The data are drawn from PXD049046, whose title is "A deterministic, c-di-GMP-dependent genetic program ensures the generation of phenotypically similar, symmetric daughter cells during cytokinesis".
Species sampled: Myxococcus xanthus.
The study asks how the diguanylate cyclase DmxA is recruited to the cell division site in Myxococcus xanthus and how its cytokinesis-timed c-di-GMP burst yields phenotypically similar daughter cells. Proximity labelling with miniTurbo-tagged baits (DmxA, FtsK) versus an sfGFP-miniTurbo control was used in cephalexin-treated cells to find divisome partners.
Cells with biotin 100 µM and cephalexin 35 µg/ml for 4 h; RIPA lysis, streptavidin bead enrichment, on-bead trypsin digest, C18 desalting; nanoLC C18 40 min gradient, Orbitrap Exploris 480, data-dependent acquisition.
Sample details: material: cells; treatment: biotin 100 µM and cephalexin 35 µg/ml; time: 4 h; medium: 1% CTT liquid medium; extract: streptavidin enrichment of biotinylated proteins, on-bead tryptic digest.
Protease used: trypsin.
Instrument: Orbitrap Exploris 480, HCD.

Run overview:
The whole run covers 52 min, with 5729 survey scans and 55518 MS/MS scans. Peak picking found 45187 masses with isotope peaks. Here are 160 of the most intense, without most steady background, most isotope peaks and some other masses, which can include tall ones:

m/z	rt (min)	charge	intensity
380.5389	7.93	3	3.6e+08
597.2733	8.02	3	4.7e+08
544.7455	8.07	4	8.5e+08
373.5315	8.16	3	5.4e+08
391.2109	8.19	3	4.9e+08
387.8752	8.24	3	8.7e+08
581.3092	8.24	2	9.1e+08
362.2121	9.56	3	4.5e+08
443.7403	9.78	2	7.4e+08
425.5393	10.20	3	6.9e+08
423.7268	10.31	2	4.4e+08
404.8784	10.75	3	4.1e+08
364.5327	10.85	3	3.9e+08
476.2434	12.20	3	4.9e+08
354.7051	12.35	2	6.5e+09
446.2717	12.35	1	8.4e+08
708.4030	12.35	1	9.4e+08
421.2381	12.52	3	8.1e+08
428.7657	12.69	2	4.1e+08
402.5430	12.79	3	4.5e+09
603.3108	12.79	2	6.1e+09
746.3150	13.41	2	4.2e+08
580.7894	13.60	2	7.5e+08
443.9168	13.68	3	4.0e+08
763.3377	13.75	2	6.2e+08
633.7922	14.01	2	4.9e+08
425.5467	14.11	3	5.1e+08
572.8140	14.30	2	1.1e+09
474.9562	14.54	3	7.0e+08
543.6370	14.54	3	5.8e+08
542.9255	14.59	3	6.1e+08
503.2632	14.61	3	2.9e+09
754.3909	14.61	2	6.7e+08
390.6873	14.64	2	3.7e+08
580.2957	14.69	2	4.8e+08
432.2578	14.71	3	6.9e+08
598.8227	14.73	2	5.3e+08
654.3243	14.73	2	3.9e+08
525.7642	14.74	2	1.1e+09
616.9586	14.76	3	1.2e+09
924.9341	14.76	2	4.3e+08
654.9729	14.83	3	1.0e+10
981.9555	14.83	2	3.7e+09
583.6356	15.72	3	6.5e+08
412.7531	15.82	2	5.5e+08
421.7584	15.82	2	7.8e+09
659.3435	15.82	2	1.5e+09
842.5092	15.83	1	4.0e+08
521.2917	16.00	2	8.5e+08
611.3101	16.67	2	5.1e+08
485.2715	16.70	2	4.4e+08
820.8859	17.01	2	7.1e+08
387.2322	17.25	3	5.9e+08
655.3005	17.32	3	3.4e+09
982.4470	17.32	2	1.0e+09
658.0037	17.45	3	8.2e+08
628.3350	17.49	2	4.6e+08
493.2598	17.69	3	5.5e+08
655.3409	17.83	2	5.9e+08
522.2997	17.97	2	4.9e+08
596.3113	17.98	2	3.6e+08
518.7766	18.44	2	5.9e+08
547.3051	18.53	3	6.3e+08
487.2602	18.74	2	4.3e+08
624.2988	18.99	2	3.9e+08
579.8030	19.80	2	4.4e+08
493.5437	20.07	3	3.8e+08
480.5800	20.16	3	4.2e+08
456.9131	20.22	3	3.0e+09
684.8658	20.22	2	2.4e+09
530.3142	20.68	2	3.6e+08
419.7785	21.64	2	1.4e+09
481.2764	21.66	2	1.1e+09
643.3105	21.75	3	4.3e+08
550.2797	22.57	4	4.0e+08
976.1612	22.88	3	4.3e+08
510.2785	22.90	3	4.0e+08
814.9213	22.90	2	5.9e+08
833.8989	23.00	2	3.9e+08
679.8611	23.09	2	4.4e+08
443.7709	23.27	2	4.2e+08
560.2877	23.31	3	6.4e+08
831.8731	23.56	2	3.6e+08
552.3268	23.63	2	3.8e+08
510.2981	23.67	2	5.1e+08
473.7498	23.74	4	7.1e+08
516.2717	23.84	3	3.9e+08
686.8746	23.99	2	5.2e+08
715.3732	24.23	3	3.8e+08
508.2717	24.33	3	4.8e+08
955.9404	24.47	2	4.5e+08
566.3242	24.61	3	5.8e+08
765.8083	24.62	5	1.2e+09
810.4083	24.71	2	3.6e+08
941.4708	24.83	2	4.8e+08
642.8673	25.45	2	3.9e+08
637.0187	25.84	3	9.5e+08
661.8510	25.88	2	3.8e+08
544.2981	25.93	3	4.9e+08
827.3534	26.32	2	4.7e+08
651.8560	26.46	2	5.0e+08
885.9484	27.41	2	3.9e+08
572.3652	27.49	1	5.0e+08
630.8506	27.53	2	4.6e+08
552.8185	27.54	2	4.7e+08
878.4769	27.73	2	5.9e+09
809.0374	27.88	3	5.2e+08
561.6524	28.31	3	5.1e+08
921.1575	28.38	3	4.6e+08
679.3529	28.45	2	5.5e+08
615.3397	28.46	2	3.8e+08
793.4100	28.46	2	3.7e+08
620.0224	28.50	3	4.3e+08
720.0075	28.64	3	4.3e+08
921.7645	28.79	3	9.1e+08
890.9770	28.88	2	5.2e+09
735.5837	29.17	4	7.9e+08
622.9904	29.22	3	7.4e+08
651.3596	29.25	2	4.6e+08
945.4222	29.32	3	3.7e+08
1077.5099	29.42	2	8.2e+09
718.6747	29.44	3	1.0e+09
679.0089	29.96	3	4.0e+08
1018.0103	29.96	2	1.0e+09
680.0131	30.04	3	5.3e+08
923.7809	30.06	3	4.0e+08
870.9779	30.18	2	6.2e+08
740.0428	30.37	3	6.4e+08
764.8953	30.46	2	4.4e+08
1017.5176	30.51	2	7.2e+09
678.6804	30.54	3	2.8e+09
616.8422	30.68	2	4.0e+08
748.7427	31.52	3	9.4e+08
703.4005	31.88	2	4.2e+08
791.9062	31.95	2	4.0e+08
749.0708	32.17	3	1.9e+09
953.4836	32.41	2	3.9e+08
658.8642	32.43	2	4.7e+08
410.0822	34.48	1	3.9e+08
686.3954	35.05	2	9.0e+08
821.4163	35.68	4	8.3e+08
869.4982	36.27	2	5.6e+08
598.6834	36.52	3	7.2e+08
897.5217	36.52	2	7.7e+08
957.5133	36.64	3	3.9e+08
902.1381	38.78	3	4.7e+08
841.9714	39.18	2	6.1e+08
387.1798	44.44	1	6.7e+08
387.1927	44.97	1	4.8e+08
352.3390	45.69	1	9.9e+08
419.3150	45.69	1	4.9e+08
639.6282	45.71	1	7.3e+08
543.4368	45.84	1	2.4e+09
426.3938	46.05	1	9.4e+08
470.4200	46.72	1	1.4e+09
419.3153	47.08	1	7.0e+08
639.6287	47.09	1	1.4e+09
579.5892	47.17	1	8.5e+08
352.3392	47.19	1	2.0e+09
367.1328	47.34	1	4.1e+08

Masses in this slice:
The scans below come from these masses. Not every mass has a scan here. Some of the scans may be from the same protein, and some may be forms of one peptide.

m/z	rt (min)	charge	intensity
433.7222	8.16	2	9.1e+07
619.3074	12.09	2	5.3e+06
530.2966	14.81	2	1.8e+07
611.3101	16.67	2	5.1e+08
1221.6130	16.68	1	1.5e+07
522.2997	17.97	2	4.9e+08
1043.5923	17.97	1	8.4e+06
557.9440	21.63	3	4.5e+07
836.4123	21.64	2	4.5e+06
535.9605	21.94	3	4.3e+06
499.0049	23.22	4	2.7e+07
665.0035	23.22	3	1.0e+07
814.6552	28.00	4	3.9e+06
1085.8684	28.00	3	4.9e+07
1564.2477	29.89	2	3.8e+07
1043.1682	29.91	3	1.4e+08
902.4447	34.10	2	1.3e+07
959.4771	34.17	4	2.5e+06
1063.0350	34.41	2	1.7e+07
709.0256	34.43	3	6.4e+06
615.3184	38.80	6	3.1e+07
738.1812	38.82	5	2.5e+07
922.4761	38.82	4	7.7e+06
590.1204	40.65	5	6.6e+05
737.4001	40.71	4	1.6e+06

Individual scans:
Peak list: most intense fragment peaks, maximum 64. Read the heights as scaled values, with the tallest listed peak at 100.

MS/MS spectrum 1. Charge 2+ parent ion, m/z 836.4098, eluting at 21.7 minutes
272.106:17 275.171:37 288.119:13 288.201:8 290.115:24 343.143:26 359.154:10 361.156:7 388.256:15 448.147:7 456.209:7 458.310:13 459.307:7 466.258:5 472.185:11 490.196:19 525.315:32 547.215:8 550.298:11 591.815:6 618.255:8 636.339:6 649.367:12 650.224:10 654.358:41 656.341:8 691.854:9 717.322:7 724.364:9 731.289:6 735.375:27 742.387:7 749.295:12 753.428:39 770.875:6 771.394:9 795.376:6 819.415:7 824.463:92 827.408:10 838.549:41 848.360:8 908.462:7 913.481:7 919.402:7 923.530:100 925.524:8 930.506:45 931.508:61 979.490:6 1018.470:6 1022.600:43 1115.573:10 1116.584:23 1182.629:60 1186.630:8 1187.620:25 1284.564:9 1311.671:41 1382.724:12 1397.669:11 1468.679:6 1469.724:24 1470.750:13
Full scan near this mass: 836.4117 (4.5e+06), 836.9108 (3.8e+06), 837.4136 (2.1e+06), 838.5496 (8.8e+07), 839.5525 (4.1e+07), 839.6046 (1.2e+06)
Candidates, best first:
* MASAEC[+57.0215]VVAVEHIAGK - 99%
Peak identities: {"923.530": "y9", "824.463": "y8", "1182.629": "y11", "1022.600": "y10", "1311.671": "y12", "654.358": "y6", "753.428": "y7", "275.171": "y3", "525.315": "y5", "735.375": "y14++", "343.143": "b4-H2O", "1469.724": "y14", "290.115": "b3", "490.196": "b5", "272.106": "b3-H2O", "388.256": "y4", "288.119": "internal SAE", "749.295": "b7", "1382.724": "y13", "1397.669": "b13", "472.185": "b5-H2O", "827.408": "prec-H2O++", "359.154": "internal ASAE", "650.224": "b6", "691.854": "y13++", "1284.564": "b12", "656.341": "y12++", "848.360": "b8", "448.147": "internal SAEC[+57.0215]", "361.156": "b4", "919.402": "b9", "636.339": "y6-H2O", "1018.470": "b10", "731.289": "b7-H2O", "1468.679": "b14", "591.815": "y11++"}

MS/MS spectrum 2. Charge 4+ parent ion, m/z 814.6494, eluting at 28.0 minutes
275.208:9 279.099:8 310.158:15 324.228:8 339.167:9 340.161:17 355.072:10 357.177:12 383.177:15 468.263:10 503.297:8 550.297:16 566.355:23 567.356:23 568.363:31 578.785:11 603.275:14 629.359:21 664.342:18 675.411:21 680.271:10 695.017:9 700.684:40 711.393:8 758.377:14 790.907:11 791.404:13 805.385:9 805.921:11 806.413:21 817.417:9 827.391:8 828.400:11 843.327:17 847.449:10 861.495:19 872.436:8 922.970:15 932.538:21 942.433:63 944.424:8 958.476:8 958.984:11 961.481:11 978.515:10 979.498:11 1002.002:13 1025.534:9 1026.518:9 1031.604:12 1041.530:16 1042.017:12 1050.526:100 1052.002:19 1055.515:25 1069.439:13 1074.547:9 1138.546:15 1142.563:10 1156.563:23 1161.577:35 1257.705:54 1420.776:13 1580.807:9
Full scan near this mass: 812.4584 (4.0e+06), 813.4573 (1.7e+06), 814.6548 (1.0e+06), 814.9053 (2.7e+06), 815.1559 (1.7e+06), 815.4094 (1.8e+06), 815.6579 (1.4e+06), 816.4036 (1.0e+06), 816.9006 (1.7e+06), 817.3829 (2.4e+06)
Candidates, best first:
* NPQPINYDLTPSATYC[+57.0215]YPEVASVGLTEKK - 95%
Peak identities: {"1050.526": "y19++", "942.433": "b8", "1257.705": "y12", "700.684": "y19+++", "1055.515": "b9", "1156.563": "b10", "932.538": "y9", "675.411": "y6", "629.359": "y12++", "861.495": "y8", "664.342": "b6", "340.161": "b3", "1041.530": "y19-H2O++", "550.297": "b5", "1138.546": "b10-H2O", "922.970": "y16++", "603.275": "internal PINYD", "1420.776": "y13", "791.404": "y14++ M+1", "1002.002": "y18++", "1042.017": "y19-NH3++", "357.177": "internal TPSA", "1031.604": "y10", "790.907": "y14++", "958.984": "y17++ M+1", "680.271": "internal PSATYC[+57.0215]", "275.208": "y2", "1580.807": "y14", "872.436": "y15++", "827.391": "b7", "958.476": "y17++", "279.099": "internal YD"}

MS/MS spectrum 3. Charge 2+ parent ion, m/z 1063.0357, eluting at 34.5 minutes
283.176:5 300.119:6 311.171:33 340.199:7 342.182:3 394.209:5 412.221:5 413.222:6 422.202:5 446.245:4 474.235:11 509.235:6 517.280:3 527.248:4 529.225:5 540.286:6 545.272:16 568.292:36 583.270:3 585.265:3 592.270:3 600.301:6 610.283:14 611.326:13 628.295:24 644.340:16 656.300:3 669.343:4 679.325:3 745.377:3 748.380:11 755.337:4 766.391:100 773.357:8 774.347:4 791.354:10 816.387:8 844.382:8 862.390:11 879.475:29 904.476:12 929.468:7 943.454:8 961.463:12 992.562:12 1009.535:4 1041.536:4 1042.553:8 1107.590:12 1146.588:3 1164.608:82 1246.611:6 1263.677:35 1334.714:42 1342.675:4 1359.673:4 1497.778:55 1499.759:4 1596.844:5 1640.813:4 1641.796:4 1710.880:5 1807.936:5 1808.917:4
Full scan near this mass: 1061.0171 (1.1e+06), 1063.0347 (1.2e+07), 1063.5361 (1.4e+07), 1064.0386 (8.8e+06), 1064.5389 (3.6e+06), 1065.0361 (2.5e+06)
Candidates, best first:
* TSEPNVYAVGDIIPTPMLAH - 99%
Peak identities: {"766.391": "y7", "1164.608": "y11", "1497.778": "y14", "1334.714": "y13", "568.292": "y5", "1263.677": "y12", "311.171": "internal PNV", "879.475": "y8", "628.295": "b6", "644.340": "internal PNVYAV", "545.272": "internal PNVYA", "610.283": "b6-H2O", "611.326": "internal PTPMLA", "1107.590": "y10", "904.476": "y17++", "992.562": "y9", "961.463": "b9", "474.235": "internal PNVY", "862.390": "b8", "748.380": "y7-H2O", "791.354": "b7", "844.382": "b8-H2O", "943.454": "b9-H2O", "340.199": "y3", "300.119": "b3-H2O", "540.286": "internal PTPML", "600.301": "a6", "413.222": "internal PMLA", "529.225": "b5", "1807.936": "y17", "1596.844": "y15", "1710.880": "y16", "1359.673": "b13", "669.343": "y6", "342.182": "internal PML", "1146.588": "y11-H2O"}

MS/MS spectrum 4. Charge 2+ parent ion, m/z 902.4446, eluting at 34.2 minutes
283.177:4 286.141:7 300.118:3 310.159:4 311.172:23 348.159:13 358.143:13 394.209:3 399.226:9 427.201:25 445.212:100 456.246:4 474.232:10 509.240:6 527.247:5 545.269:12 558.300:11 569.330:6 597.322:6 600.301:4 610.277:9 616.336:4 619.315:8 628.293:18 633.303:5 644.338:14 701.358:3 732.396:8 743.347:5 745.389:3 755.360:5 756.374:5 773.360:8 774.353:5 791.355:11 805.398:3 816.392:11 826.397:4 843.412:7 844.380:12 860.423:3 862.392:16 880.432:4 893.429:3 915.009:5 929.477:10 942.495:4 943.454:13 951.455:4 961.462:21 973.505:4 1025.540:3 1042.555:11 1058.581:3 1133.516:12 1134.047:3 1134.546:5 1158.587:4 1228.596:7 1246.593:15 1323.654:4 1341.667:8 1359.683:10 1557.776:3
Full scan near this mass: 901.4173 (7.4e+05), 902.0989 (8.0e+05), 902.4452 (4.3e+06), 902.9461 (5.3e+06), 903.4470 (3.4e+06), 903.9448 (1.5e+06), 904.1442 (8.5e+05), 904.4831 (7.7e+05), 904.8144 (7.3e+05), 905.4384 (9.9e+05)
Against scan 3, the neutral mass is about 321.18 Da lighter. Shared peaks include that scan's b6, b7, b8, b9 and b13. Moved by the same mass: scan 3's y6 to 348.159 (y3 here), y7 to 445.212 (y4 here), y8 to 558.300 (y5 here), y12 to 942.495 (y9 here).
Candidates, best first:
* TSEPNVYAVGDIIPTPM - 99%
Peak identities: {"445.212": "y4", "427.201": "y4-H2O", "311.172": "internal PNV", "961.462": "b9", "628.293": "b6", "862.392": "b8", "1246.593": "b12", "644.338": "internal PNVYAV", "348.159": "y3", "943.454": "b9-H2O", "1133.516": "b11", "844.380": "b8-H2O", "545.269": "internal PNVYA", "558.300": "y5", "791.355": "b7", "1359.683": "b13", "474.232": "internal PNVY", "610.277": "b6-H2O", "399.226": "internal GDII", "1341.667": "b13-H2O", "286.141": "internal GDI", "600.301": "a6", "942.495": "y9", "1158.587": "y11-H2O", "300.118": "b3-H2O", "1557.776": "b15"}

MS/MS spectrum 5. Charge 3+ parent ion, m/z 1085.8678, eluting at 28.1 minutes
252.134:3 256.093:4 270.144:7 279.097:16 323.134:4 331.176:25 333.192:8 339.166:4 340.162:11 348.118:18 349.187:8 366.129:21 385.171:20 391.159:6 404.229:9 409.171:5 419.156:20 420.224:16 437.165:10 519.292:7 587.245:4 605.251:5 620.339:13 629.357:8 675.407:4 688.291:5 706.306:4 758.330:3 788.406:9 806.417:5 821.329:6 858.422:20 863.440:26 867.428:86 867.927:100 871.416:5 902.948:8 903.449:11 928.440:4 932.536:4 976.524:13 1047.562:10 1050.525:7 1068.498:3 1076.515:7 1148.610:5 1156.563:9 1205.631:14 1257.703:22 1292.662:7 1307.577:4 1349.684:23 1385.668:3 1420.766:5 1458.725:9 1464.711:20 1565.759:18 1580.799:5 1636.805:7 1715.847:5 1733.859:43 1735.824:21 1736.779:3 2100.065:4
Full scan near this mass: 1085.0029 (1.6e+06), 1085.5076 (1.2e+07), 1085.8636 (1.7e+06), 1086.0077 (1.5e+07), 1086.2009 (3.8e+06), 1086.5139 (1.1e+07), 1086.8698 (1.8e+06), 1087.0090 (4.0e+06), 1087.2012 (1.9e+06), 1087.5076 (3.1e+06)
The same neutral mass as scan 2, in a different charge state and at about the same time. Shared peaks include scan 2's b10, y6, y9, y12, y12++, y13, y14 and y19++.
Candidates, best first:
* NPQPINYDLTPSATYC[+57.0215]YPEVASVGLTEKK - 90%
Peak identities: {"1257.703": "y12", "340.162": "b3", "1458.725": "y26++", "1156.563": "b10", "629.357": "y12++", "1050.525": "y19++", "1420.766": "y13", "1580.799": "y14", "323.134": "b3-NH3", "675.407": "y6", "932.536": "y9"}

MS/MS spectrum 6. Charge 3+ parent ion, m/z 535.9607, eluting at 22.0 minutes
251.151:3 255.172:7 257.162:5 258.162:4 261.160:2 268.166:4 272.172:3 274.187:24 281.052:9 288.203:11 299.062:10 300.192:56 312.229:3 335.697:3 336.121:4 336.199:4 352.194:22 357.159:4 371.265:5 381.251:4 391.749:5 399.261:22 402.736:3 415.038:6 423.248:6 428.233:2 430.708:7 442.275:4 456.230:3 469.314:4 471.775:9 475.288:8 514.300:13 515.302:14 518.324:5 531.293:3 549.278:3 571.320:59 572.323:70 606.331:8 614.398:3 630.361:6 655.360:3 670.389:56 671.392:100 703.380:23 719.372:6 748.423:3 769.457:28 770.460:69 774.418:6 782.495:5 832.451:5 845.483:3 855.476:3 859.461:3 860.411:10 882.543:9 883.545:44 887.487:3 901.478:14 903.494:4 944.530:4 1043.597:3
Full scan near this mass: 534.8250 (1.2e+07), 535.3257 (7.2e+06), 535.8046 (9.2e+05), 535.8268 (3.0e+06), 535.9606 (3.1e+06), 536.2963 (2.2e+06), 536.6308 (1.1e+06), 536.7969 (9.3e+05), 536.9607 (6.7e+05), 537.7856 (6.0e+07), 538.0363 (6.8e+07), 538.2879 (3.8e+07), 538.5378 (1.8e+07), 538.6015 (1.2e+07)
Candidates, best first:
* GYDVKVGIAPMGAVTK - 90%
Peak identities: {"703.380": "y7", "352.194": "y7++", "475.288": "y5", "606.331": "y6", "719.372": "b7", "774.418": "y8", "832.451": "b8", "336.121": "b3", "944.530": "y10", "903.494": "b9", "1043.597": "y11", "887.487": "y9"}
Further peaks fit a co-eluting peptide: SVIVVGPELR/2 at m/z 534.82, with y2 288.203, b3 300.192, b4 399.261, y4 514.300, y5 571.320, y6 670.389, y7 769.457, y8 882.543

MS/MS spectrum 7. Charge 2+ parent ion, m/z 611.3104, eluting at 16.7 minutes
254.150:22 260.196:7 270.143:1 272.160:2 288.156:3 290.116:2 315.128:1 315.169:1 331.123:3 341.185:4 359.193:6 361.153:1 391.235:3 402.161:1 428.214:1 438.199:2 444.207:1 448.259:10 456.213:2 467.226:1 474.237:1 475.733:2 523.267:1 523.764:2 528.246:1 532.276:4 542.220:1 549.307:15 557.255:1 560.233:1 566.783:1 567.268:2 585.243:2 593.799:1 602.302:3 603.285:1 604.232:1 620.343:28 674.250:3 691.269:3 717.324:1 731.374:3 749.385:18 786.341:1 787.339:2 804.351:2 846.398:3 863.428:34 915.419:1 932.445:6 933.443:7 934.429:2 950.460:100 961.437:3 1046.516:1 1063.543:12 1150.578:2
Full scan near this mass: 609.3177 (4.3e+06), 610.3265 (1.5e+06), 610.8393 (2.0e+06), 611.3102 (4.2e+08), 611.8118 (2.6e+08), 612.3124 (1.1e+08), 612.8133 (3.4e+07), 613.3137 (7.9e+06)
Candidates, best first:
* ASISNEATGMIK - 99%
Peak identities: {"950.460": "y9", "863.428": "y8", "620.343": "y6", "254.150": "b3-H2O", "749.385": "y7", "549.307": "y5", "1063.543": "y10", "448.259": "y4", "260.196": "y2", "933.443": "y9-H2O M+1", "932.445": "y9-H2O", "359.193": "b4", "532.276": "y10++", "341.185": "b4-H2O", "391.235": "y3", "331.123": "internal SNE", "731.374": "y7-H2O", "288.156": "internal SIS", "846.398": "y8-NH3", "602.302": "prec-H2O++", "272.160": "b3", "1150.578": "y11", "523.764": "y10-NH3++", "290.116": "internal TGM", "475.733": "y9++", "456.213": "b5-NH3", "361.153": "internal ATGM", "270.143": "internal SIS-H2O", "444.207": "internal ISNE", "566.783": "y11-H2O++", "402.161": "internal SNEA", "315.169": "internal ISN", "467.226": "y9-NH3++", "315.128": "internal NEA", "523.267": "y10-H2O++", "1046.516": "y10-NH3"}

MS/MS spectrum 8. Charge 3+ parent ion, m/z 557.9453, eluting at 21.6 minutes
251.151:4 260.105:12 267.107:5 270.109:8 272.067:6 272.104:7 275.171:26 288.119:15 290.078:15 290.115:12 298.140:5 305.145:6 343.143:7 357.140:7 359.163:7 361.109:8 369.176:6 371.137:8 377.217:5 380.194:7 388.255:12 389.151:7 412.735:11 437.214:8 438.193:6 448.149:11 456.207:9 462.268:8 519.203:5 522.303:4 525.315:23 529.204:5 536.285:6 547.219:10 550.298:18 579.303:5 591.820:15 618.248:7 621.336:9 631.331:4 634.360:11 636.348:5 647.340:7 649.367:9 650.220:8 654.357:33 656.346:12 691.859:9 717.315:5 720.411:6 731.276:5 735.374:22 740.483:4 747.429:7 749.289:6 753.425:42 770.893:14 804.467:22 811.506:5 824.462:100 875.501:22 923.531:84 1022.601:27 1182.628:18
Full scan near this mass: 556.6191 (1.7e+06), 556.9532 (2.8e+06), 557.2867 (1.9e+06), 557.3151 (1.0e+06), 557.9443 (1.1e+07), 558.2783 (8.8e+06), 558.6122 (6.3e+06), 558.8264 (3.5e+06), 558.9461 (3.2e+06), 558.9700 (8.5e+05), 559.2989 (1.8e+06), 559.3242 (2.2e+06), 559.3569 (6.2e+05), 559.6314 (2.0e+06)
The same neutral mass as scan 1, at another charge and at about the same time. Recurring here: that scan's y8, y9, y10, y11, y11++, y12++, y13++ and y14++.
Candidates, best first:
* MASAEC[+57.0215]VVAVEHIAGK - 99%
Peak identities: {"824.462": "y8", "923.531": "y9", "753.425": "y7", "654.357": "y6", "1022.601": "y10", "275.171": "y3", "525.315": "y5", "735.374": "y14++", "1182.628": "y11", "591.820": "y11++", "288.119": "internal SAE", "770.893": "y15++", "260.105": "internal C[+57.0215]V", "388.255": "y4", "290.115": "b3", "656.346": "y12++", "448.149": "internal SAEC[+57.0215]", "412.735": "y8++", "691.859": "y13++", "371.137": "internal EC[+57.0215]V-H2O", "437.214": "internal AVEH", "270.109": "internal SAE-H2O", "462.268": "y9++", "343.143": "b4-H2O", "647.340": "y12-H2O++", "389.151": "internal EC[+57.0215]V", "272.104": "b3-H2O", "380.194": "internal EHI", "749.289": "b7", "636.348": "y6-H2O", "377.217": "y7++", "267.107": "internal EH", "251.151": "internal HI"}

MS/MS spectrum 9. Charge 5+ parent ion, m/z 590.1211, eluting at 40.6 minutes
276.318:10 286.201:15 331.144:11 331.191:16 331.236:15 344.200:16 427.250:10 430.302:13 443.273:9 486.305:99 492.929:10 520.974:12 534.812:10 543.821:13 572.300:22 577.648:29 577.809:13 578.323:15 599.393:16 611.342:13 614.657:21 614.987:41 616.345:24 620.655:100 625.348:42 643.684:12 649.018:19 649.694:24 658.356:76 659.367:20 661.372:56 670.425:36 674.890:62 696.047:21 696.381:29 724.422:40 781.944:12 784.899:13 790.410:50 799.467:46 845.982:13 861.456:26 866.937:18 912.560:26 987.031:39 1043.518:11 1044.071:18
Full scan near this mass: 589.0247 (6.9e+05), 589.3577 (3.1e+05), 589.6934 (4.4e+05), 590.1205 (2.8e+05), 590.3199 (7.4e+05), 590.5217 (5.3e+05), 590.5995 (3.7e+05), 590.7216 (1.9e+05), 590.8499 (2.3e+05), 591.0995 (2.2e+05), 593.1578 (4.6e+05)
Candidates, best first:
* KYDEVLGVHLIGPHATELLAEAC[+57.0215]VALK - 90%
Peak identities: {"620.655": "b17+++", "658.356": "b18+++", "661.372": "y6", "790.410": "y7", "625.348": "b11-H2O++", "987.031": "b18++", "577.648": "b16+++", "696.381": "b19+++ M+1", "861.456": "y8", "696.047": "b19+++", "659.367": "y12++", "331.191": "y6++", "331.236": "y3", "430.302": "y4", "577.809": "b10++", "331.144": "internal AC[+57.0215]V"}
Further peaks fit a co-eluting peptide: KLPEHLVPATYVVLEALPLTR/4 at m/z 590.60, with y4 486.305, y5 599.393, y6 670.425, y7 799.467, y8 912.560

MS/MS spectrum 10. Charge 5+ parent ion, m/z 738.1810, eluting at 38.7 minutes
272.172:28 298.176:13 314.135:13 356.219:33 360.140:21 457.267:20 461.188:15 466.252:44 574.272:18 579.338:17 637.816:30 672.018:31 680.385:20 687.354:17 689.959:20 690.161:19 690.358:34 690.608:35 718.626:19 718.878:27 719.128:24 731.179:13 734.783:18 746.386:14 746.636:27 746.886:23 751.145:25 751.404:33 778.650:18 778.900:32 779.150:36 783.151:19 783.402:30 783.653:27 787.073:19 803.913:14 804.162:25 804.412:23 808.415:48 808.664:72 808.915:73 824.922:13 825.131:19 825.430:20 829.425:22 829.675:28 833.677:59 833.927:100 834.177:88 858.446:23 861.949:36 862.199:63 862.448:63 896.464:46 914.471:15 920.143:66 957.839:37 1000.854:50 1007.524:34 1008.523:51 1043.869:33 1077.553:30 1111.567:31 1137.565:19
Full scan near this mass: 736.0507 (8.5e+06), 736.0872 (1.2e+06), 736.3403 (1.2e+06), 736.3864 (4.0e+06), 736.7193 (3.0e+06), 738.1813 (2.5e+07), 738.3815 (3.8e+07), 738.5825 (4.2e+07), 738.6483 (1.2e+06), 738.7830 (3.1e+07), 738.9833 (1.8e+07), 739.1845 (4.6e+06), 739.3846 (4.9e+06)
Candidates, best first:
* LEITTEELANTIHAHPTLSEIVHEGAEATLGHPR - 99%
Peak identities: {"808.915": "y15++ M+1", "920.143": "y26+++", "862.448": "y8-H2O", "1008.523": "y10", "1000.854": "y28+++", "808.415": "y15++", "896.464": "y25+++", "466.252": "y4", "957.839": "y27+++", "1007.524": "y19++", "1043.869": "y29+++", "356.219": "b3", "672.018": "y19+++", "1111.567": "y21++", "637.816": "y12++", "1077.553": "y30+++", "272.172": "y2", "858.446": "y24+++", "360.140": "internal TEE", "457.267": "b4", "680.385": "y6", "1137.565": "y11", "787.073": "y22+++", "734.783": "prec-NH3^5", "687.354": "b6", "579.338": "y5", "461.188": "internal TTEE"}

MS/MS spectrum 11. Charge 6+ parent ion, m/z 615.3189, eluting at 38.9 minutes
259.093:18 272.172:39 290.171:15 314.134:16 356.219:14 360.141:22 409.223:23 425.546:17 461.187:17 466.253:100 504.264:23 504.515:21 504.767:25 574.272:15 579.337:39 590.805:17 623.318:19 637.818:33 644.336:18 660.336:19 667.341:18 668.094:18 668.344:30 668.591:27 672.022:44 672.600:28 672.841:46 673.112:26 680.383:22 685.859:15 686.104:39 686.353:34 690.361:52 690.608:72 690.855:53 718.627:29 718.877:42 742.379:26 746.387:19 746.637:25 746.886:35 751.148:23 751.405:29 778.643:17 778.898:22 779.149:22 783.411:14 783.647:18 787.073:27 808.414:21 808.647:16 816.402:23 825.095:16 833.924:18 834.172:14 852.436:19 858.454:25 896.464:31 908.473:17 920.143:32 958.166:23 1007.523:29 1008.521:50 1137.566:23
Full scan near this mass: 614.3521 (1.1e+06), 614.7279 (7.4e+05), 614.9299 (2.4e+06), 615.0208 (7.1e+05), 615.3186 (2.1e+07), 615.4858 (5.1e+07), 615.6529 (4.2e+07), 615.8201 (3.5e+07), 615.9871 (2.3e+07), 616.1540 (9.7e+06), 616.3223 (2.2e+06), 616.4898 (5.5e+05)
The same neutral mass as scan 10, at another charge and at about the same time. The peaks in common include scan 10's y12++, y15++, y19++, y19+++, y22+++, y24+++, y25+++ and y26+++.
Candidates, best first:
* LEITTEELANTIHAHPTLSEIVHEGAEATLGHPR - 99%
Peak identities: {"466.253": "y4", "1008.521": "y10", "672.022": "y19+++", "579.337": "y5", "272.172": "y2", "637.818": "y12++", "920.143": "y26+++", "896.464": "y25+++", "1007.523": "y19++", "787.073": "y22+++", "858.454": "y24+++", "504.767": "y10++", "816.402": "b7", "1137.566": "y11", "409.223": "internal TLGH", "680.383": "y6", "360.141": "internal TEE", "808.414": "y15++", "908.473": "y17++", "425.546": "y12+++", "461.187": "internal TTEE", "290.171": "y5++", "356.219": "b3"}

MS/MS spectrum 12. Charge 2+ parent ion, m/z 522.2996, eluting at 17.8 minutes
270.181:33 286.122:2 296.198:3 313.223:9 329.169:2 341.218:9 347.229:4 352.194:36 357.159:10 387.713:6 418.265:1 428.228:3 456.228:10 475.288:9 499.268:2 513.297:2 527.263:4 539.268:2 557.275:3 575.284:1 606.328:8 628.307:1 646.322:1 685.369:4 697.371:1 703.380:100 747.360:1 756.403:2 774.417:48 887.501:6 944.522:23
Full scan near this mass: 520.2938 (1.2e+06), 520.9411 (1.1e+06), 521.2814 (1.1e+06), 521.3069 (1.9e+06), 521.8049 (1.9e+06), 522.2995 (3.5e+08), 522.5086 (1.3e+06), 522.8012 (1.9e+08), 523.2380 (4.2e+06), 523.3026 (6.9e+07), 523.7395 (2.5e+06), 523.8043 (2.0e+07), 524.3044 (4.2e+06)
Compared with scan 6, this peptide measures about 562.28 Da lighter. Shared peaks include that scan's y5, y6, y7, y7++, y8, y9 and y10. Moved by the same mass: scan 6's b8 to 270.181 (b3 here), b9 to 341.218 (b4 here).
Candidates, best first:
* VGIAPMGAVTK - 99%
Peak identities: {"703.380": "y7", "774.417": "y8", "352.194": "y7++", "270.181": "b3", "944.522": "y10", "456.228": "internal PMGAV", "357.159": "internal APMG", "313.223": "a4", "475.288": "y5", "341.218": "b4", "606.328": "y6", "887.501": "y9", "387.713": "y8++", "347.229": "y3", "685.369": "y7-H2O", "557.275": "internal PMGAVT", "286.122": "internal PMG", "513.297": "prec-H2O++", "756.403": "y8-H2O", "697.371": "b8", "418.265": "y4"}

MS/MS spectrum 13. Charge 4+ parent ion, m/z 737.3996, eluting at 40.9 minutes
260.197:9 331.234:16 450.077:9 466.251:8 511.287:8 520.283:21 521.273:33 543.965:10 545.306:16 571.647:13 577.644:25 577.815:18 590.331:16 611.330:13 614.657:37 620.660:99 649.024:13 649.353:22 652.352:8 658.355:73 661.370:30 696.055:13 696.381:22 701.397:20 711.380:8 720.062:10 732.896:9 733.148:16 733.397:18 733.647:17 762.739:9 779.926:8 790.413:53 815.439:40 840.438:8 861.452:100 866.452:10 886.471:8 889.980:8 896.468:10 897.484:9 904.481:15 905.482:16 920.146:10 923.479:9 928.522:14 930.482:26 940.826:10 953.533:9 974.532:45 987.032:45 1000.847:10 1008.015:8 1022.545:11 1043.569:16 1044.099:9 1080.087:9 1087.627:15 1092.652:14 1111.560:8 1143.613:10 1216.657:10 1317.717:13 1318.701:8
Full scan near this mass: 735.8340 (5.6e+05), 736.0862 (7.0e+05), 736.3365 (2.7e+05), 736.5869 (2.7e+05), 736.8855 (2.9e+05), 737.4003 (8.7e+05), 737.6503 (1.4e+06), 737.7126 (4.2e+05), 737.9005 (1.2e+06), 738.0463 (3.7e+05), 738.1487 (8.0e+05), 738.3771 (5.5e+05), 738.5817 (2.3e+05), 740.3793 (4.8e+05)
The same neutral mass as scan 9, at another charge and at about the same time. Shared peaks include scan 9's b17+++, b18++, b18+++, b19+++, y3, y6, y7 and y8.
Candidates, best first:
* KYDEVLGVHLIGPHATELLAEAC[+57.0215]VALK - 99%
Peak identities: {"861.452": "y8", "620.660": "b17+++", "658.355": "b18+++", "790.413": "y7", "987.032": "b18++", "974.532": "y9", "815.439": "b15++", "521.273": "b9++", "661.370": "y6", "930.482": "b17++", "577.644": "b16+++", "520.283": "b14+++", "733.397": "prec-NH3++++ M+1", "577.815": "b10++", "733.647": "prec-NH3++++ M+2", "733.148": "prec-NH3++++", "331.234": "y3", "905.482": "b8 M+1", "590.331": "y5", "1043.569": "b19++", "1087.627": "y10", "904.481": "b8", "1317.717": "y12", "696.055": "b19+++", "1216.657": "y11", "896.468": "b25+++", "1143.613": "b21++", "543.965": "b15+++", "953.533": "y18++", "260.197": "y2", "732.896": "prec-H2O++++", "762.739": "b21+++", "886.471": "b8-H2O", "840.438": "y16++", "779.926": "b14++", "711.380": "b13++"}

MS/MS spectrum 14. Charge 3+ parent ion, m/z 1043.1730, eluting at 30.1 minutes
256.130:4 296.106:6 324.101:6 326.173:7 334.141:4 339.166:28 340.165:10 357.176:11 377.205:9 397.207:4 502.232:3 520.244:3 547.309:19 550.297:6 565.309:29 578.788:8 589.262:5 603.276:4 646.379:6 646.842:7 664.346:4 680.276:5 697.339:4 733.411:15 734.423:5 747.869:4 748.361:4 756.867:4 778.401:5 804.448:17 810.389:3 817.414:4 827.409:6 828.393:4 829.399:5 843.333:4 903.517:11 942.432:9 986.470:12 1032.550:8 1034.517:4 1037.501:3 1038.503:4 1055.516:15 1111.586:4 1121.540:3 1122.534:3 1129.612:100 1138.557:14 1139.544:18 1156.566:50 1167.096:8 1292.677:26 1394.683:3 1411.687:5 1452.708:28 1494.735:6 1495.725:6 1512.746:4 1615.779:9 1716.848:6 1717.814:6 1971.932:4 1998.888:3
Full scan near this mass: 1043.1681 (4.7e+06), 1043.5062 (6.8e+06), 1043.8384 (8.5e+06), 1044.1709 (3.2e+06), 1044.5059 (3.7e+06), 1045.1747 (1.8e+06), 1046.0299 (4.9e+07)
Compared with scan 2, this peptide measures about 128.07 Da lighter. Shared peaks include that scan's b3, b5, b6, b7, b8, b9 and b10. Shifted by that mass, divided by the ion's charge: scan 2's y8 to 733.411 (y7 here), y9 to 804.448 (y8 here), y10 to 903.517 (y9 here), y12 to 1129.612 (y11 here), y12++ to 565.309 (y11++ here).
Candidates, best first:
* NPQPINYDLTPSATYC[+57.0215]YPEVASVGLTEK - 98%
Peak identities: {"1129.612": "y11", "1156.566": "b10", "565.309": "y11++", "1452.708": "y13", "1292.677": "y12", "547.309": "y5", "1139.544": "b10-NH3", "804.448": "y8", "733.411": "y7", "1055.516": "b9", "1138.557": "b10-H2O", "986.470": "y18++", "903.517": "y9", "357.176": "internal TPSA", "340.165": "b3", "1615.779": "y14", "377.205": "y3", "942.432": "b8", "1032.550": "y10", "646.842": "y12++", "326.173": "internal PEV", "324.101": "internal YC[+57.0215]", "1495.725": "b14-NH3", "296.106": "internal YC[+57.0215]-CO", "646.379": "y6", "550.297": "b5", "827.409": "b7", "1494.735": "b14-H2O", "680.276": "internal PSATYC[+57.0215]", "1411.687": "b13", "1512.746": "b14", "256.130": "internal PSA", "1971.932": "y18", "664.346": "b6", "397.207": "internal PEVA", "603.276": "internal PINYD", "1038.503": "b9-NH3", "1998.888": "b17", "1037.501": "prec-NH3+++", "520.244": "internal PSATY", "810.389": "b7-NH3", "1394.683": "y25++"}

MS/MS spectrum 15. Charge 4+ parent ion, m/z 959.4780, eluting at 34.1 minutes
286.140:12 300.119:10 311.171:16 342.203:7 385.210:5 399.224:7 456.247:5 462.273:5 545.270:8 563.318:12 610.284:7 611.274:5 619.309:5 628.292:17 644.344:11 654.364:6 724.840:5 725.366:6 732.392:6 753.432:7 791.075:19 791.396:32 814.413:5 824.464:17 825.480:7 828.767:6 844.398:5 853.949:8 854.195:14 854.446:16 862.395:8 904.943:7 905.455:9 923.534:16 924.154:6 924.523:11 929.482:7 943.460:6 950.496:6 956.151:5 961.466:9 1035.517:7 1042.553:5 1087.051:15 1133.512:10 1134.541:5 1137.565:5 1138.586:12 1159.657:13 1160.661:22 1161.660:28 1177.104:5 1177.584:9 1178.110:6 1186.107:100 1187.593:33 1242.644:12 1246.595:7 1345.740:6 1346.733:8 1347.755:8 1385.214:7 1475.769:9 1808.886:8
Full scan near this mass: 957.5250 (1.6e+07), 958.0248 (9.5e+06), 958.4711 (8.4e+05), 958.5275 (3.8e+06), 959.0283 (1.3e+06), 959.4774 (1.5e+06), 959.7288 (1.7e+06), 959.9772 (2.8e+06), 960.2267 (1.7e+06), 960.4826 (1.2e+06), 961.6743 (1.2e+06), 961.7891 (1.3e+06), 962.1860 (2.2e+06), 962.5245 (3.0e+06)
Candidates, best first:
* TSEPNVYAVGDIIPTPM[+57.0215]LAHMASAEC[+57.0215]VVAVEHIAGK - 35%
* something else - 65%
Peak identities: {"1187.593": "b33+++", "628.292": "b6", "824.464": "y8", "923.534": "y9", "311.171": "internal PNV", "286.140": "internal GDI", "644.344": "internal PNVYAV", "300.119": "b3-H2O", "1133.512": "b11", "961.466": "b9", "862.395": "b8", "1808.886": "y17", "545.270": "internal PNVYA", "342.203": "internal DII", "753.432": "y7", "904.943": "y17++", "1246.595": "b12", "399.224": "internal GDII", "610.284": "b6-H2O", "943.460": "b9-H2O", "654.364": "y6", "462.273": "y9++", "611.274": "b6-NH3", "385.210": "internal VGDI", "844.398": "b8-H2O"}

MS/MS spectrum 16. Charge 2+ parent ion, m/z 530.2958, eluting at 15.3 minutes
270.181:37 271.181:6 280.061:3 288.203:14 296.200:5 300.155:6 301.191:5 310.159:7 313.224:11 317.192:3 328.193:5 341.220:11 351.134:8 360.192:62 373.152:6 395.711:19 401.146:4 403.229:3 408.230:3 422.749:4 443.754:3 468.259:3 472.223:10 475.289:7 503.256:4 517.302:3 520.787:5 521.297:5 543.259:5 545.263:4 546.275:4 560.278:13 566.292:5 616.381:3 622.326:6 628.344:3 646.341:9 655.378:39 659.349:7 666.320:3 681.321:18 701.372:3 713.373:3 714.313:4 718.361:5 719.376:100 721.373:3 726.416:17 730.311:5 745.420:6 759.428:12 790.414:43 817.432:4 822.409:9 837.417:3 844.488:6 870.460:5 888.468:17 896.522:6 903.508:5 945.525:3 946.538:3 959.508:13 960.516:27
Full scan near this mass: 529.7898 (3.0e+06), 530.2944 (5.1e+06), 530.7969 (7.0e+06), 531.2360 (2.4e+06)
Against scan 12, the neutral mass is about 15.99 Da heavier. Recurring here: that scan's b3, b4 and y5. Moved by the same mass, divided by the ion's charge: that scan's b8 to 713.373, y6 to 622.326, y7 to 719.376, y7++ to 360.192, y8 to 790.414.
Candidates, best first:
* VGIAPM[+15.9949]GAVTK - 99%
Peak identities: {"719.376": "y7", "360.192": "y7++", "790.414": "y8", "655.378": "y7-CH4SO", "270.181": "b3", "960.516": "y10", "395.711": "y8++", "726.416": "y8-CH4SO", "313.224": "a4", "341.220": "b4", "472.223": "internal PM[+15.9949]GAV", "475.289": "y5", "622.326": "y6", "373.152": "internal APM[+15.9949]G", "896.522": "y10-CH4SO", "521.297": "prec-H2O++", "903.508": "y9", "328.193": "y7-CH4SO++", "701.372": "y7-H2O", "713.373": "b8"}

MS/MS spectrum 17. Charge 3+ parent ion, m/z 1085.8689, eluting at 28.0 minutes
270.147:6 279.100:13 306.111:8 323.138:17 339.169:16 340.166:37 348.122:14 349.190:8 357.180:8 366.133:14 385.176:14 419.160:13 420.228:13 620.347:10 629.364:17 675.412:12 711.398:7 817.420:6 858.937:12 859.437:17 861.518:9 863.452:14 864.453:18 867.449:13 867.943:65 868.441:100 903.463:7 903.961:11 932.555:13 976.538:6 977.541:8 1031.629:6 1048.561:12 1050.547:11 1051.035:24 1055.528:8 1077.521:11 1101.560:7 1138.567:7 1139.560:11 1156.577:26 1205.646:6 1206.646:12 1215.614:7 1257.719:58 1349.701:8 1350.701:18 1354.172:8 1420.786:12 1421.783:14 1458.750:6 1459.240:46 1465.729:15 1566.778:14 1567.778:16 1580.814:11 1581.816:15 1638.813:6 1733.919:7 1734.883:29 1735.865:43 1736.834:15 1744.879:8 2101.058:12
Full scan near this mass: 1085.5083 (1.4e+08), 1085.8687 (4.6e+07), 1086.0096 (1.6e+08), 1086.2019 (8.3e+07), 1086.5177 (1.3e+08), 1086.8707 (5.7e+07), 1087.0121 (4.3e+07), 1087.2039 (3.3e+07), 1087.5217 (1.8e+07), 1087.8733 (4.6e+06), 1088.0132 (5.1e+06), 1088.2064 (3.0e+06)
The same precursor as scan 5 and at about the same time. Shared peaks include scan 5's b10, y6, y9, y12, y12++, y13, y14 and y26++.
Candidates, best first:
* NPQPINYDLTPSATYC[+57.0215]YPEVASVGLTEKK - 90%
Peak identities: {"1257.719": "y12", "340.166": "b3", "1156.577": "b10", "323.138": "b3-NH3", "629.364": "y12++", "1581.816": "y14 M+1", "1421.783": "y13 M+1", "932.555": "y9", "1420.786": "y13", "675.412": "y6", "1139.560": "b10-NH3", "1580.814": "y14", "861.518": "y8", "357.180": "internal TPSA", "1055.528": "b9", "1138.567": "b10-H2O", "1458.750": "y26++", "1031.629": "y10"}

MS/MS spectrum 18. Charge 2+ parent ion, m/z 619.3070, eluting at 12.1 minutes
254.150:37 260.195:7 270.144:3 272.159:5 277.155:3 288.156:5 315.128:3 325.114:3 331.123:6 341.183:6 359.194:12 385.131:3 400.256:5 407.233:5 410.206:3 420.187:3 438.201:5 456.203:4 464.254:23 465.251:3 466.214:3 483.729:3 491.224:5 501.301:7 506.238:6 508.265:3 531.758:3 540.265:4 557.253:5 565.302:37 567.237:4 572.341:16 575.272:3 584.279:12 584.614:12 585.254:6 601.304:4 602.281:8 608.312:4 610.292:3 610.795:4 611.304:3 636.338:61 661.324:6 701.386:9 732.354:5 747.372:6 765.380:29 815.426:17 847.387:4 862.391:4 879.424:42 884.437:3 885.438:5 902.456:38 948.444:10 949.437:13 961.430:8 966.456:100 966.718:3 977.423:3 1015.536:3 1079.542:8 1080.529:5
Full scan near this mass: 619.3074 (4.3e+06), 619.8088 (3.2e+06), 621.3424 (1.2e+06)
Relative to scan 7, this peptide measures about 15.99 Da heavier. Recurring here: that scan's b3, b4 and y2. Moved by the same mass: that scan's y3 to 407.233, y4 to 464.254, y5 to 565.302, y6 to 636.338, y7 to 765.380.
Candidates, best first:
* ASISNEATGM[+15.9949]IK - 99%
Peak identities: {"966.456": "y9", "636.338": "y6", "879.424": "y8", "902.456": "y9-CH4SO", "565.302": "y5", "254.150": "b3-H2O", "765.380": "y7", "464.254": "y4", "815.426": "y8-CH4SO", "572.341": "y6-CH4SO", "949.437": "y9-NH3", "359.194": "b4", "948.444": "y9-H2O", "701.386": "y7-CH4SO", "602.281": "b6", "1079.542": "y10", "501.301": "y5-CH4SO", "260.195": "y2", "747.372": "y7-H2O", "341.183": "b4-H2O", "331.123": "internal SNE", "585.254": "b6-NH3", "407.233": "y3", "400.256": "y4-CH4SO", "288.156": "internal SIS", "272.159": "b3", "862.391": "y8-NH3", "456.203": "b5-NH3", "610.795": "prec-NH3++", "540.265": "y10++", "483.729": "y9++", "575.272": "y11-NH3++", "1015.536": "y10-CH4SO", "531.758": "y10-NH3++", "315.128": "internal NEA", "270.144": "internal SIS-H2O"}

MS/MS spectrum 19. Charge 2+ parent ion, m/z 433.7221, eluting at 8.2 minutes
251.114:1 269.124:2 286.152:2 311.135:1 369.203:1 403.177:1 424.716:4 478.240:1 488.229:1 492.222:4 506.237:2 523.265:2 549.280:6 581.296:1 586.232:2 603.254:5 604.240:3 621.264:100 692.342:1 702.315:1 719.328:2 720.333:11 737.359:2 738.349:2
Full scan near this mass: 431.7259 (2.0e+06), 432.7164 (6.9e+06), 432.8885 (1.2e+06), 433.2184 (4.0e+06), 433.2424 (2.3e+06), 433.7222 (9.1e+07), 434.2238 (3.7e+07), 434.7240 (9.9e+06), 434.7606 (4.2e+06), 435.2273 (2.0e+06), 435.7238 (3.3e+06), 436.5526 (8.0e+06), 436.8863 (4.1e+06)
Candidates, best first:
* ERGYDVK - 99%
Peak identities: {"621.264": "b5", "720.333": "b6", "603.254": "b5-H2O", "424.716": "prec-H2O++", "492.222": "internal RGYD", "604.240": "b5-NH3", "269.124": "b2-NH3", "286.152": "b2", "506.237": "b4", "369.203": "y6++", "581.296": "y5", "692.342": "a6", "311.135": "b5++", "488.229": "b4-H2O", "478.240": "a4"}

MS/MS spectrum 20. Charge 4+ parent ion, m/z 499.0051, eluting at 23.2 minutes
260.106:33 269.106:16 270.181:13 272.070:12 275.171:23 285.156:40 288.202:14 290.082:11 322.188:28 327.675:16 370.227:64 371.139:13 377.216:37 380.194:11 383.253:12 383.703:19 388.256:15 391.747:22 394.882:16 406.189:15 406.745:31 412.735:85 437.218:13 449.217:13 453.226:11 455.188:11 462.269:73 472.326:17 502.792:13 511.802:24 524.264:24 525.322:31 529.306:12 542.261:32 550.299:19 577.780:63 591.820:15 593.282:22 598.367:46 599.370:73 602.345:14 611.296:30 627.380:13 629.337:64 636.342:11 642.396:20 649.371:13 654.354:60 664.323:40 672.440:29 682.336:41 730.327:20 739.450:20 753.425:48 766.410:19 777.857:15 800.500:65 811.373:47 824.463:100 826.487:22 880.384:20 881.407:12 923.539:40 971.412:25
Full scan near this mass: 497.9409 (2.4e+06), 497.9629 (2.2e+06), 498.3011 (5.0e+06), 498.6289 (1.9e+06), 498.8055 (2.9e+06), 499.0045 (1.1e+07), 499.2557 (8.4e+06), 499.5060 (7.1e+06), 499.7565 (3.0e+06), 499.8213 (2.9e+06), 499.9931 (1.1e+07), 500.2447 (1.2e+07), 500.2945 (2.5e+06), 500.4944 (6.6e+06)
Against scan 8, the neutral mass is about 321.18 Da heavier. Shared peaks include scan 8's y6, y7, y7++, y8, y8++, y9, y9++ and y11++. Moved by the same mass: that scan's b3 to 611.296 (b6 here).
Candidates, best first:
* LAHMASAEC[+57.0215]VVAVEHIAGK - 99%
Peak identities: {"824.463": "y8", "412.735": "y8++", "462.269": "y9++", "654.354": "y6", "753.425": "y7", "811.373": "b8", "682.336": "b7", "923.539": "y9", "664.323": "b7-H2O", "377.216": "y7++", "260.106": "internal C[+57.0215]V", "525.322": "y5", "611.296": "b6", "322.188": "b3", "971.412": "b9", "511.802": "y10++", "524.264": "b5", "275.171": "y3", "593.282": "b6-H2O", "269.106": "internal HM", "394.882": "y11+++", "406.189": "b8++", "388.256": "y4", "591.820": "y11++", "270.181": "internal VVA", "502.792": "y10-H2O++", "272.070": "internal EC[+57.0215]-H2O", "453.226": "b4", "636.342": "y6-H2O", "290.082": "internal EC[+57.0215]", "380.194": "internal EHI"}

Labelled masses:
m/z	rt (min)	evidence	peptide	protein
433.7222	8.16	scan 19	ERGYDVK	lpdA
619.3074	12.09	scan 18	ASISNEATGM[+15.9949]IK	lpdA
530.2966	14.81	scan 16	VGIAPM[+15.9949]GAVTK	lpdA
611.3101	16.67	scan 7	ASISNEATGMIK	lpdA
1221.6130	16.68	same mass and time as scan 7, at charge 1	ASISNEATGMIK	lpdA
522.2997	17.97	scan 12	VGIAPMGAVTK	lpdA
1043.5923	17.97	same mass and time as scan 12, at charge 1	VGIAPMGAVTK	lpdA
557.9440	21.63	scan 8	MASAEC[+57.0215]VVAVEHIAGK	lpdA
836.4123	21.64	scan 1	MASAEC[+57.0215]VVAVEHIAGK	lpdA
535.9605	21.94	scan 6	GYDVKVGIAPMGAVTK	lpdA
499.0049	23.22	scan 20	LAHMASAEC[+57.0215]VVAVEHIAGK	lpdA
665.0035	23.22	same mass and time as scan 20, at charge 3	LAHMASAEC[+57.0215]VVAVEHIAGK	lpdA
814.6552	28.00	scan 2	NPQPINYDLTPSATYC[+57.0215]YPEVASVGLTEKK	lpdA
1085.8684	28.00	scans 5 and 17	NPQPINYDLTPSATYC[+57.0215]YPEVASVGLTEKK	lpdA
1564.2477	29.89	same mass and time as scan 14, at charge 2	NPQPINYDLTPSATYC[+57.0215]YPEVASVGLTEK	lpdA
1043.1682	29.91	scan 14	NPQPINYDLTPSATYC[+57.0215]YPEVASVGLTEK	lpdA
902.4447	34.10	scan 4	TSEPNVYAVGDIIPTPM	lpdA
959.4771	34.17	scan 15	TSEPNVYAVGDIIPTPM[+57.0215]LAHMASAEC[+57.0215]VVAVEHIAGK (only a guess)	lpdA, if the peptide is right
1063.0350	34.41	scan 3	TSEPNVYAVGDIIPTPMLAH	lpdA
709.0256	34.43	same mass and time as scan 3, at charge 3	TSEPNVYAVGDIIPTPMLAH	lpdA
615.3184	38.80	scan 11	LEITTEELANTIHAHPTLSEIVHEGAEATLGHPR	lpdA
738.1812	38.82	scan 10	LEITTEELANTIHAHPTLSEIVHEGAEATLGHPR	lpdA
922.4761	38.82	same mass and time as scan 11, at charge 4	LEITTEELANTIHAHPTLSEIVHEGAEATLGHPR	lpdA
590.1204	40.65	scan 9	KYDEVLGVHLIGPHATELLAEAC[+57.0215]VALK	lpdA
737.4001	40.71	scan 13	KYDEVLGVHLIGPHATELLAEAC[+57.0215]VALK	lpdA

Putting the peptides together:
- Scans 1, 2, 3, 4, 5, 6, 7, 8, 9, 10, 11, 12, 13, 14, 16, 17, 18, 19 and 20: 12 peptides of Dihydrolipoyl dehydrogenase (lpdA, Q1D4M9). These scans cover residues 301-365, 368-397 and 403-463 of its 465 residues. Scan 15 may belong here too.